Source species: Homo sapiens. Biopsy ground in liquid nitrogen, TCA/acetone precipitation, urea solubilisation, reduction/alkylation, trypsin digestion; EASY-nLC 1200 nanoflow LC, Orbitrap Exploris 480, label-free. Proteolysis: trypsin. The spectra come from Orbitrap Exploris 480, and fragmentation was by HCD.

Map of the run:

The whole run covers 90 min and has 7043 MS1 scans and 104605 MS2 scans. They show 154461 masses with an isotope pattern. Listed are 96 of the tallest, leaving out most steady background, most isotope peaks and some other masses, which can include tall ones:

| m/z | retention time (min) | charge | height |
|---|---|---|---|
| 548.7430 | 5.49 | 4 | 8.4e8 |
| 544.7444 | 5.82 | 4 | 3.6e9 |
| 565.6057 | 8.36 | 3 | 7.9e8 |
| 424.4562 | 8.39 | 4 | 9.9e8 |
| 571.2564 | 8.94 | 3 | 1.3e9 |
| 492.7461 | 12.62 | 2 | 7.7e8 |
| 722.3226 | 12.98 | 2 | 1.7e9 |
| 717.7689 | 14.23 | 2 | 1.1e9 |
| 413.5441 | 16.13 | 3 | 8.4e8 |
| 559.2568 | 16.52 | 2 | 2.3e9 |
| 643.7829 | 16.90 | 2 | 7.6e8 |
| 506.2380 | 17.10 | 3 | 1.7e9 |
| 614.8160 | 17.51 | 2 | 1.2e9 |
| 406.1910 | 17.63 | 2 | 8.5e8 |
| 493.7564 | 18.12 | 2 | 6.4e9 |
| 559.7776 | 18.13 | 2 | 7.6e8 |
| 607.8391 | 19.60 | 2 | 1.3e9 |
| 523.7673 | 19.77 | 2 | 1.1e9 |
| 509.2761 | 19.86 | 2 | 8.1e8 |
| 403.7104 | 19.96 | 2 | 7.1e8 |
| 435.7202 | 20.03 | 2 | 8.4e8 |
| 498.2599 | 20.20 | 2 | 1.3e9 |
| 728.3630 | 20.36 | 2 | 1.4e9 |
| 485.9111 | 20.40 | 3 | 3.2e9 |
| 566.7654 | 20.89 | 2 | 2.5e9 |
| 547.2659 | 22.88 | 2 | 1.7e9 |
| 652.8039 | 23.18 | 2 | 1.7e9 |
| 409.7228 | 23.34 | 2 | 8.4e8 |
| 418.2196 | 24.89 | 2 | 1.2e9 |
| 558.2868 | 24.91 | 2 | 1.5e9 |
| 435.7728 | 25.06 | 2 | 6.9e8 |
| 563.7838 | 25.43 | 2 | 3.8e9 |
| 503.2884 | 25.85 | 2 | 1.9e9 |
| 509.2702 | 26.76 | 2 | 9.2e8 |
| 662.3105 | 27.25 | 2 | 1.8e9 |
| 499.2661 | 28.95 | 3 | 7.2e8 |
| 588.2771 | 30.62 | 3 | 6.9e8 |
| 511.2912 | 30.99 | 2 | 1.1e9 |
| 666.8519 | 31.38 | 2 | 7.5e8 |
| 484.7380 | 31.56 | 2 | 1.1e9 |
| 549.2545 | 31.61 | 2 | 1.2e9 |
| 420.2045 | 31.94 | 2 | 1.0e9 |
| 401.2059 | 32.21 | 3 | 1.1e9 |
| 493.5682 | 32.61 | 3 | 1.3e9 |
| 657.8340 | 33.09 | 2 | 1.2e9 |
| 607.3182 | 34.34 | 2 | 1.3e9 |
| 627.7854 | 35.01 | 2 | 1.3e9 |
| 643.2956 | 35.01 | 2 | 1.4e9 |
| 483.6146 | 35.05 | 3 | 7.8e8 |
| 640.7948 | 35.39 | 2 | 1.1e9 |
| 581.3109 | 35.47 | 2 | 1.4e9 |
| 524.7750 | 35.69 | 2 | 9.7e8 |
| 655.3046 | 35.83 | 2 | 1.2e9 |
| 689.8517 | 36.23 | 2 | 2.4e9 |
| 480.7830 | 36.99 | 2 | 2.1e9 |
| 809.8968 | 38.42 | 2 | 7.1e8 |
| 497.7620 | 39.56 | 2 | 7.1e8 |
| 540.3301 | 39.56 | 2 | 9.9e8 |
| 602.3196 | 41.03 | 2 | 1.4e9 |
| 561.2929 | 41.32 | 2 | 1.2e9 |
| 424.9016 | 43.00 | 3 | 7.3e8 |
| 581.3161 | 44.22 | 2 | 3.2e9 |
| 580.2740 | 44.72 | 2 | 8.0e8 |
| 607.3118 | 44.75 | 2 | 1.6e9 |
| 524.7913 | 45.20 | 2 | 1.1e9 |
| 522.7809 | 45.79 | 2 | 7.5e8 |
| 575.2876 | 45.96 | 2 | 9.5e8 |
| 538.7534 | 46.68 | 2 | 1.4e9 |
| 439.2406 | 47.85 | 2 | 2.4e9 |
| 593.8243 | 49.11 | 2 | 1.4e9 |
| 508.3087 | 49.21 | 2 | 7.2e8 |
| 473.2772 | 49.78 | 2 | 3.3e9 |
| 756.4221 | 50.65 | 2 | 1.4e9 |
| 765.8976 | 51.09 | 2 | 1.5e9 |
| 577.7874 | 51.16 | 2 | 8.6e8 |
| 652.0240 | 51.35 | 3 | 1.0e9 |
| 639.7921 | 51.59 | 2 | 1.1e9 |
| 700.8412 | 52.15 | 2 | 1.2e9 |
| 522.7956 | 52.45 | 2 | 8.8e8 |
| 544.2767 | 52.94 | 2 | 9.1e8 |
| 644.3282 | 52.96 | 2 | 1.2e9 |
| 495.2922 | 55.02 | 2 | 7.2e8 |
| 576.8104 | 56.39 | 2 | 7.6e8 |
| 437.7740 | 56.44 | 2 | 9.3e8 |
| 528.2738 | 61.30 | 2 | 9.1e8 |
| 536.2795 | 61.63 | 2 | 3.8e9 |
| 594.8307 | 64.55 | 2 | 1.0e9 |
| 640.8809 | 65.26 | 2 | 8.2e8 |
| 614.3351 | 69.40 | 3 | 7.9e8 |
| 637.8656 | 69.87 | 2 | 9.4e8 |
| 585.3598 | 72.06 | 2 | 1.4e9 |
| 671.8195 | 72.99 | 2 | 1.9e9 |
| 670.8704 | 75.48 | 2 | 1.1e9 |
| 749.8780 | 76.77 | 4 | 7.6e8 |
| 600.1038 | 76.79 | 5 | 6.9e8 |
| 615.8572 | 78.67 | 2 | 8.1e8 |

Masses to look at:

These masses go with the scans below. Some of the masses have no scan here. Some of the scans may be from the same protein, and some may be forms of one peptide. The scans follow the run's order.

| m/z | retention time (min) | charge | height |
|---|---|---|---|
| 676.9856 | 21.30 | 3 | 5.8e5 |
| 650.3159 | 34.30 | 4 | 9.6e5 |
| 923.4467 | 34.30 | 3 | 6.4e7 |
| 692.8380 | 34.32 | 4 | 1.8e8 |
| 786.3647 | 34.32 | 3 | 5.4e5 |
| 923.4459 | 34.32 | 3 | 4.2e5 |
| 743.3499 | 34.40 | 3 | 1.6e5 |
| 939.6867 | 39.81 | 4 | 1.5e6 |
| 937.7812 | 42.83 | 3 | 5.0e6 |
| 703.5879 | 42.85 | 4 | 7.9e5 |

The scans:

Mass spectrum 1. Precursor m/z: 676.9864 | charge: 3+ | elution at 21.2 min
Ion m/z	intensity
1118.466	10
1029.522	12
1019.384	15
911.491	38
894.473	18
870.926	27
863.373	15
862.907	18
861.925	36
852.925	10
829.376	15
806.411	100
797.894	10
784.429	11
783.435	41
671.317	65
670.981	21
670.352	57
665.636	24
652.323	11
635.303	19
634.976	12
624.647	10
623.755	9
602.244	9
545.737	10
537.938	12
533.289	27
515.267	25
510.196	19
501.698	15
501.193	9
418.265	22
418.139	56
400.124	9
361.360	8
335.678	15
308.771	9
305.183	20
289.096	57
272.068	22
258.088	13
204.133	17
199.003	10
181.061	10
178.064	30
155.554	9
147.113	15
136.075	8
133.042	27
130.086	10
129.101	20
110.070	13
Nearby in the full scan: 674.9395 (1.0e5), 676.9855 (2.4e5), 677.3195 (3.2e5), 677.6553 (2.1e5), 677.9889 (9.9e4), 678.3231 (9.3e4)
Labelled peaks:
147.113 y1
204.133 y2
305.183 y3
418.265 y4
533.289 y5
670.352 y6
335.678 y6^2
783.435 y7
911.491 y8
806.411 y14^2
537.938 y14^3
870.926 y15^2
289.096 b2
418.139 b3
1019.384 b8
510.196 b8^2
1118.466 b9
623.755 b10^2
862.907 b14^2
129.101 y1-H2O
130.086 y1-NH3
894.473 y8-NH3
797.894 y14-NH3^2
861.925 y15-H2O^2
272.068 b2-NH3
400.124 b3-H2O
501.193 b8-H2O^2
133.042 a1
670.981 precursor-H2O^3
671.317 precursor-NH3^3
258.088 int PC(cam)
110.070 Imm-H
Peptide: C(cam)QEPC(cam)KDTVQIHDITGK (prob. 0.99)
Protein: Fibrinogen gamma chain (FGG, P02679)

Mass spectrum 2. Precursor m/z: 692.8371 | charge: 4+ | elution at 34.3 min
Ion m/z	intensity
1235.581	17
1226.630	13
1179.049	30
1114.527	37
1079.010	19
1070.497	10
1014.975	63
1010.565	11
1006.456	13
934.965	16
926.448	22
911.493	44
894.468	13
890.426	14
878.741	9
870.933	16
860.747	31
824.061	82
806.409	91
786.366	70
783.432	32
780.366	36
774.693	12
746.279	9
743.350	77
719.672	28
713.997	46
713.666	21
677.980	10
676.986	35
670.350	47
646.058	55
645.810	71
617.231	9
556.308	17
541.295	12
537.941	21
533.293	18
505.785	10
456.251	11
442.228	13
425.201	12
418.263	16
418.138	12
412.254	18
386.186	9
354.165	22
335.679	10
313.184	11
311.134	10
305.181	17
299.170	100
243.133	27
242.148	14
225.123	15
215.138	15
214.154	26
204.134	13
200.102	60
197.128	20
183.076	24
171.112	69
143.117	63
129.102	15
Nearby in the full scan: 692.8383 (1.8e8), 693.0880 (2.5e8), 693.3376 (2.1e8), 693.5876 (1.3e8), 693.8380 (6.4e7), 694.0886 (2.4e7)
Compared with scan 1, the neutral mass is about 739.38 Da heavier. The peaks in common include that scan's y5, y6, y6^2, y7, y8, y14^2, y14^3 and y15^2.
Labelled peaks:
204.134 y2
305.181 y3
418.263 y4
533.293 y5
670.350 y6
335.679 y6^2
783.432 y7
911.493 y8
456.251 y8^2
1010.565 y9
505.785 y9^2
556.308 y10^2
1226.630 y11
806.409 y14^2
537.941 y14^3
870.933 y15^2
934.965 y16^2
1014.975 y17^2
676.986 y17^3
1079.010 y18^2
719.672 y18^3
1114.527 y19^2
743.350 y19^3
1179.049 y20^2
786.366 y20^3
1235.581 y21^2
824.061 y21^3
890.426 y23^3
171.112 b2
299.170 b3
412.254 b4
541.295 b5
129.102 y1-H2O
894.468 y8-NH3
926.448 y16-NH3^2
1006.456 y17-NH3^2
1070.497 y18-NH3^2
143.117 a2
197.128 int IT-H2O
200.102 int AQ
214.154 int QL-CO
215.138 int IT
225.123 int LE-H2O
242.148 int QL
243.133 int LE
313.184 int AQL
386.186 int PC(cam)K
418.138 int C(cam)QE
442.228 int AQLE
Peptide: VAQLEAQC(cam)QEPC(cam)KDTVQIHDITGK (prob. 0.99)
Protein: Fibrinogen gamma chain (FGG, P02679)

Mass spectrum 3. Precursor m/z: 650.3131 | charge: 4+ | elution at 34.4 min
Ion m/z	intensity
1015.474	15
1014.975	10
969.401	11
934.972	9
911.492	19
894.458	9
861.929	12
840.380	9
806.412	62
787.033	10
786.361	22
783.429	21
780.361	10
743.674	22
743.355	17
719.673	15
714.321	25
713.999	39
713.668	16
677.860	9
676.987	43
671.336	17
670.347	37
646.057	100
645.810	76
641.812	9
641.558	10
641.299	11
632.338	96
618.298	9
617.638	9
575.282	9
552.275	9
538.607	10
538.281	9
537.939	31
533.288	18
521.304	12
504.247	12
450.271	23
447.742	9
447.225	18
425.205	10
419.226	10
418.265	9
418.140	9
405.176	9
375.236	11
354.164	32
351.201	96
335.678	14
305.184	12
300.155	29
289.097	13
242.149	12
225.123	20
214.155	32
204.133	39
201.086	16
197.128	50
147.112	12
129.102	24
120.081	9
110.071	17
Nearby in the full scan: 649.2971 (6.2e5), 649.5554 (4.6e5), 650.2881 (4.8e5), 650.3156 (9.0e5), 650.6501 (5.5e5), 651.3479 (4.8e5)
Against scan 2, this peptide measures about 170.10 Da lighter. The two peak together, so the shorter may have broken off the longer in the ion source. The peaks in common include that scan's y14^2, y14^3, y16^2, y17^2, y17^3, y18^3, y19^3 and y20^3.
Labelled peaks:
147.112 y1
204.133 y2
305.184 y3
418.265 y4
533.288 y5
670.347 y6
335.678 y6^2
783.429 y7
911.492 y8
677.860 y12^2
806.412 y14^2
537.939 y14^3
934.972 y16^2
1014.975 y17^2
676.987 y17^3
719.673 y18^3
743.355 y19^3
786.361 y20^3
618.298 y21^4
242.149 b2
129.102 y1-H2O
894.458 y8-NH3
447.742 y8-NH3^2
861.929 y15-H2O^2
225.123 b2-NH3
354.164 b3-NH3
425.205 b4-NH3
552.275 b5-H2O
840.380 b7-H2O
969.401 b8-H2O
214.155 a2
645.810 precursor-H2O^4
646.057 precursor-NH3^4
201.086 int EA
289.097 int QC(cam)
418.140 int C(cam)QE
110.071 Imm-H
1015.474 y17^2+i
Peptide: QLEAQC(cam)QEPC(cam)KDTVQIHDITGK (prob. 0.99)
Protein: Fibrinogen gamma chain (FGG, P02679)

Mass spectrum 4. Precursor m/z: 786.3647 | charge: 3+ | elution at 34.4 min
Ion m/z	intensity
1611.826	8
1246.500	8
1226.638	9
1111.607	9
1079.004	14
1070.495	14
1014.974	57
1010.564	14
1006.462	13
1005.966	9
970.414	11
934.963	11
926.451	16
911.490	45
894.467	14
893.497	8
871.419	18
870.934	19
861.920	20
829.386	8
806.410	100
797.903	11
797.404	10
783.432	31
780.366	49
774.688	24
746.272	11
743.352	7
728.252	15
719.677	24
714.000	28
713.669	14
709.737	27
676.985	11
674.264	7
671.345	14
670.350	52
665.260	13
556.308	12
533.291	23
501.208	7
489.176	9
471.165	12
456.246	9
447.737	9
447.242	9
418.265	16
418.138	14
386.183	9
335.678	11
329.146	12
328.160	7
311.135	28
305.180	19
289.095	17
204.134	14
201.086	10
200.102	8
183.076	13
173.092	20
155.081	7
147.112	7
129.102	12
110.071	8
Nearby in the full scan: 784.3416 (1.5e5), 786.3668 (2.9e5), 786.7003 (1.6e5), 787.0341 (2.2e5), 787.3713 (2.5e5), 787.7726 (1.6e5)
Against scan 3, this peptide measures about 241.15 Da lighter. The two peak together, so the shorter may have broken off the longer in the ion source. Recurring here: that scan's y7, y8, y14^2, y16^2, y17^2, y17^3, y18^3 and y19^3.
Labelled peaks:
147.112 y1
204.134 y2
305.180 y3
418.265 y4
533.291 y5
670.350 y6
335.678 y6^2
783.432 y7
911.490 y8
456.246 y8^2
1010.564 y9
1111.607 y10
556.308 y10^2
1226.638 y11
1611.826 y14
806.410 y14^2
870.934 y15^2
934.963 y16^2
1014.974 y17^2
676.985 y17^3
1079.004 y18^2
719.677 y18^3
743.352 y19^3
201.086 b2
329.146 b3
489.176 b4
746.272 b6
674.264 b11^2
970.414 b16^2
129.102 y1-H2O
894.467 y8-NH3
447.242 y8-H2O^2
447.737 y8-NH3^2
797.404 y14-H2O^2
797.903 y14-NH3^2
861.920 y15-H2O^2
926.451 y16-NH3^2
1005.966 y17-H2O^2
1006.462 y17-NH3^2
1070.495 y18-NH3^2
183.076 b2-H2O
311.135 b3-H2O
471.165 b4-H2O
665.260 b11-H2O^2
173.092 a2
780.366 precursor-H2O^3
200.102 int AQ
289.095 int QC(cam)
386.183 int PC(cam)K
418.138 int C(cam)QE
501.208 int PC(cam)KD
110.071 Imm-H
Peptide: EAQC(cam)QEPC(cam)KDTVQIHDITGK (prob. 0.99)
Protein: Fibrinogen gamma chain (FGG, P02679)

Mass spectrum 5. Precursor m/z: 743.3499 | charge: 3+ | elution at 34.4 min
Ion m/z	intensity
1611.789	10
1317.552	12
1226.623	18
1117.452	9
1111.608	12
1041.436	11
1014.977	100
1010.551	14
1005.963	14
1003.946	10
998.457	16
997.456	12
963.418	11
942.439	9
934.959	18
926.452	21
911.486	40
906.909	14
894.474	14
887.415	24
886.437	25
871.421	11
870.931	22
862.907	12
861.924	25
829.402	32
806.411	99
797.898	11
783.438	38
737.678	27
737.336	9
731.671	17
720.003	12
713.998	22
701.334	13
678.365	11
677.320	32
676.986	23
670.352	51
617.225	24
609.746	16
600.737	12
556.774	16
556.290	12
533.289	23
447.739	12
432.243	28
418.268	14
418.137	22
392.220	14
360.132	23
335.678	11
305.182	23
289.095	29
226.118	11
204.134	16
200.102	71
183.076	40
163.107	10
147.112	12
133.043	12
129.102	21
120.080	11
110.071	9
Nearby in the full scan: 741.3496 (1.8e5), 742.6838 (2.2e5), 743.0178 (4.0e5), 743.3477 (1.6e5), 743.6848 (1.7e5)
Relative to scan 4, this peptide measures about 129.04 Da lighter. Shared peaks include that scan's y9, y10, y11, y14^2, y15^2, y16^2, y17^2 and y17^3. Shifted by that mass, divided by the ion's charge: scan 4's b3 to 200.102 (b2 here), b4 to 360.132 (b3 here), b6 to 617.225 (b5 here), b11^2 to 609.746 (b10^2 here).
Labelled peaks:
147.112 y1
204.134 y2
305.182 y3
418.268 y4
533.289 y5
670.352 y6
335.678 y6^2
783.438 y7
392.220 y7^2
911.486 y8
1010.551 y9
1111.608 y10
1226.623 y11
1611.789 y14
806.411 y14^2
870.931 y15^2
934.959 y16^2
1014.977 y17^2
676.986 y17^3
200.102 b2
360.132 b3
617.225 b5
1117.452 b9
609.746 b10^2
1317.552 b11
129.102 y1-H2O
894.474 y8-NH3
447.739 y8-NH3^2
797.898 y14-NH3^2
861.924 y15-H2O^2
926.452 y16-NH3^2
1005.963 y17-H2O^2
183.076 b2-NH3
600.737 b10-H2O^2
1003.946 b17-H2O^2
737.336 precursor-H2O^3
737.678 precursor-NH3^3
289.095 int QC(cam)
418.137 int C(cam)QE
110.071 Imm-H
133.043 Imm-C(cam)
677.320 y17^3+i
Peptide: AQC(cam)QEPC(cam)KDTVQIHDITGK (prob. 0.99)
Protein: Fibrinogen gamma chain (FGG, P02679)

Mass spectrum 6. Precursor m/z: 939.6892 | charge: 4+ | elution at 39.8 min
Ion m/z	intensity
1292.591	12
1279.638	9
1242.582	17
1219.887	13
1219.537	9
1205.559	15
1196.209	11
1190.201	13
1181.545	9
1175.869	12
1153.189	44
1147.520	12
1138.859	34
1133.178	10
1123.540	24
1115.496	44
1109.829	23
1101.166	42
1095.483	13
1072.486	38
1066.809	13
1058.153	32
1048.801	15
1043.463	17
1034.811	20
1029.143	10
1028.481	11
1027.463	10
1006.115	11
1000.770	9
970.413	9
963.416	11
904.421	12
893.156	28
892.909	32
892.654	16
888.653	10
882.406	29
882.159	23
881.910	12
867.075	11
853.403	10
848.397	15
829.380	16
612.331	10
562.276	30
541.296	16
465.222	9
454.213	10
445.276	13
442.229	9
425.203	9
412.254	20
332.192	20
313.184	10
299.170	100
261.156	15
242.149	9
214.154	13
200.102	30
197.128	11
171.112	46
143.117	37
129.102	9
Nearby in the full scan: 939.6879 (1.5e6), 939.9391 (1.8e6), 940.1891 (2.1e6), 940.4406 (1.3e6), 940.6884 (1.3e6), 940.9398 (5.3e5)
Labelled peaks:
261.156 y2
332.192 y3
445.276 y4
848.397 y7
963.416 y8
1292.591 y11
867.075 y22^3
1006.115 y25^3
1048.801 y26^3
1072.486 y27^3
1115.496 y28^3
1153.189 y29^3
171.112 b2
299.170 b3
412.254 b4
541.296 b5
612.331 b6
1028.481 b9
129.102 y1-H2O
1242.582 y21-H2O^2
882.406 b8-H2O
143.117 a2
200.102 int AQ
214.154 int QL-CO
242.149 int QL
313.184 int AQL
442.229 int AQLE
Peptide: VAQLEAQC(cam)QEPC(cam)KDTVQIHDITGK(carb)DC(cam)QDIANK (prob. 0.35)
Protein: Fibrinogen gamma chain (FGG, P02679), if the peptide is right

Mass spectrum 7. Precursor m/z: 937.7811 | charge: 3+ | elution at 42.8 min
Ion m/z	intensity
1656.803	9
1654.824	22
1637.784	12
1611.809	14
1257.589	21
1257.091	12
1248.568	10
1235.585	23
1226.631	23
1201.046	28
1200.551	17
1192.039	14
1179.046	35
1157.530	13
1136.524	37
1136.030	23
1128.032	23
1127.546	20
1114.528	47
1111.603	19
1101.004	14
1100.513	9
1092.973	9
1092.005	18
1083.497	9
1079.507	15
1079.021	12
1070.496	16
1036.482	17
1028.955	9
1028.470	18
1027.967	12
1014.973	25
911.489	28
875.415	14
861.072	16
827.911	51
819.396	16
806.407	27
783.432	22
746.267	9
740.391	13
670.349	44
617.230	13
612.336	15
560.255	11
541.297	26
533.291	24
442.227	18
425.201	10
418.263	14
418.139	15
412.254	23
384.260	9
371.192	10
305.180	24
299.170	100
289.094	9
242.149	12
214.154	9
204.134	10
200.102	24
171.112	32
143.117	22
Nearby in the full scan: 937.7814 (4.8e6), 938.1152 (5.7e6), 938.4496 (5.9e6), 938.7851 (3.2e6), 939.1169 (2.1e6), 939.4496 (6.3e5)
Compared with scan 2, this peptide measures about 43.00 Da heavier. Recurring here: that scan's y2, y3, y4, y5, y6, y7, y8 and y11. Moved by the same mass, divided by the ion's charge: scan 2's y14^2 to 827.911, y17^2 to 1036.482, y18^2 to 1100.513, y19^2 to 1136.030, y20^2 to 1200.551.
Labelled peaks:
204.134 y2
305.180 y3
418.263 y4
533.291 y5
670.349 y6
783.432 y7
911.489 y8
1111.603 y10
1226.631 y11
1654.824 y14
827.911 y14^2
1036.482 y17^2
1100.513 y18^2
1136.030 y19^2
1200.551 y20^2
1257.091 y21^2
171.112 b2
299.170 b3
412.254 b4
541.297 b5
612.336 b6
740.391 b7
1028.470 b9
1157.530 b10
1637.784 y14-NH3
819.396 y14-NH3^2
1027.967 y17-NH3^2
1092.005 y18-NH3^2
1192.039 y20-NH3^2
1248.568 y21-NH3^2
143.117 a2
384.260 a4
200.102 int AQ
214.154 int QL-CO
242.149 int QL
289.094 int QC(cam)
371.192 int QLE
418.139 int C(cam)QE
442.227 int AQLE
1136.524 y19^2+i
1201.046 y20^2+i
1257.589 y21^2+i
Peptide: VAQLEAQC(cam)QEPC(cam)K(carb)DTVQIHDITGK (prob. 0.85)
Protein: Fibrinogen gamma chain (FGG, P02679)

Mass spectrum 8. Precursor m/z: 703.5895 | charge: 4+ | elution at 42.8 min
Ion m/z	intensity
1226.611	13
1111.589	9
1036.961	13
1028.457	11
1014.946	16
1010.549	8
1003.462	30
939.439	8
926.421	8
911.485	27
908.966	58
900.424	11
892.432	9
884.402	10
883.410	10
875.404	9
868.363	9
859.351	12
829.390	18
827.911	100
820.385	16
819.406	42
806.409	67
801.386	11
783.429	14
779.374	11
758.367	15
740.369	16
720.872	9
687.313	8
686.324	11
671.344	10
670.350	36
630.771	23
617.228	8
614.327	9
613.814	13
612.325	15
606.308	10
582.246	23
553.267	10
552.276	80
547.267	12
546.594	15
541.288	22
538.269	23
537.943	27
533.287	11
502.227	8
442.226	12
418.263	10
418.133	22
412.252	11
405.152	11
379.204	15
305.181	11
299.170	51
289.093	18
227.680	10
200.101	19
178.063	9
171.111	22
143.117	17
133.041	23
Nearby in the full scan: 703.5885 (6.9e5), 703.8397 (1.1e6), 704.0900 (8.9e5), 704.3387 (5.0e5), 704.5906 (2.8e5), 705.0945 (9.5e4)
Same neutral mass as scan 7, in a different charge state and at about the same time. Shared peaks include that scan's y4, y5, y6, y7, y8, y10, y11 and y14^2.
Labelled peaks:
305.181 y3
418.263 y4
533.287 y5
670.350 y6
783.429 y7
911.485 y8
1010.549 y9
1111.589 y10
1226.611 y11
613.814 y11^2
779.374 y13^2
827.911 y14^2
552.276 y14^3
892.432 y15^2
171.111 b2
299.170 b3
412.252 b4
541.288 b5
612.325 b6
900.424 b8
1028.457 b9
1014.946 b17^2
819.406 y14-NH3^2
883.410 b8-NH3
143.117 a2
200.101 int AQ
289.093 int QC(cam)
379.204 int QIH
418.133 int C(cam)QE
442.226 int AQLE
133.041 Imm-C(cam)
Peptide: VAQLEAQC(cam)QEPC(cam)K(carb)DTVQIHDITGK (prob. 0.90)
Protein: Fibrinogen gamma chain (FGG, P02679)

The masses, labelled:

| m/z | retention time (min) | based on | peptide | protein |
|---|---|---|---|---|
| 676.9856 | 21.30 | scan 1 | C(cam)QEPC(cam)KDTVQIHDITGK | FGG |
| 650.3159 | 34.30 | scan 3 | QLEAQC(cam)QEPC(cam)KDTVQIHDITGK | FGG |
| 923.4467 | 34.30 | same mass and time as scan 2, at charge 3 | VAQLEAQC(cam)QEPC(cam)KDTVQIHDITGK | FGG |
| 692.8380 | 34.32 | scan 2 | VAQLEAQC(cam)QEPC(cam)KDTVQIHDITGK | FGG |
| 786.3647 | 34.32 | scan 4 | EAQC(cam)QEPC(cam)KDTVQIHDITGK | FGG |
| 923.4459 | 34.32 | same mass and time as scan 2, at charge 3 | VAQLEAQC(cam)QEPC(cam)KDTVQIHDITGK | FGG |
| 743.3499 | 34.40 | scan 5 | AQC(cam)QEPC(cam)KDTVQIHDITGK | FGG |
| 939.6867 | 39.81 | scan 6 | VAQLEAQC(cam)QEPC(cam)KDTVQIHDITGK(carb)DC(cam)QDIANK (only a guess) | FGG, if the peptide is right |
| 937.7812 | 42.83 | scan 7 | VAQLEAQC(cam)QEPC(cam)K(carb)DTVQIHDITGK | FGG |
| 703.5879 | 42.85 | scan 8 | VAQLEAQC(cam)QEPC(cam)K(carb)DTVQIHDITGK | FGG |

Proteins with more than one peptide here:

- Scans 1, 2, 3, 4, 5, 7 and 8: 5 peptides of Fibrinogen gamma chain (FGG, P02679). These scans cover residues 154-177 of its 453 residues. Scan 6 may belong here too.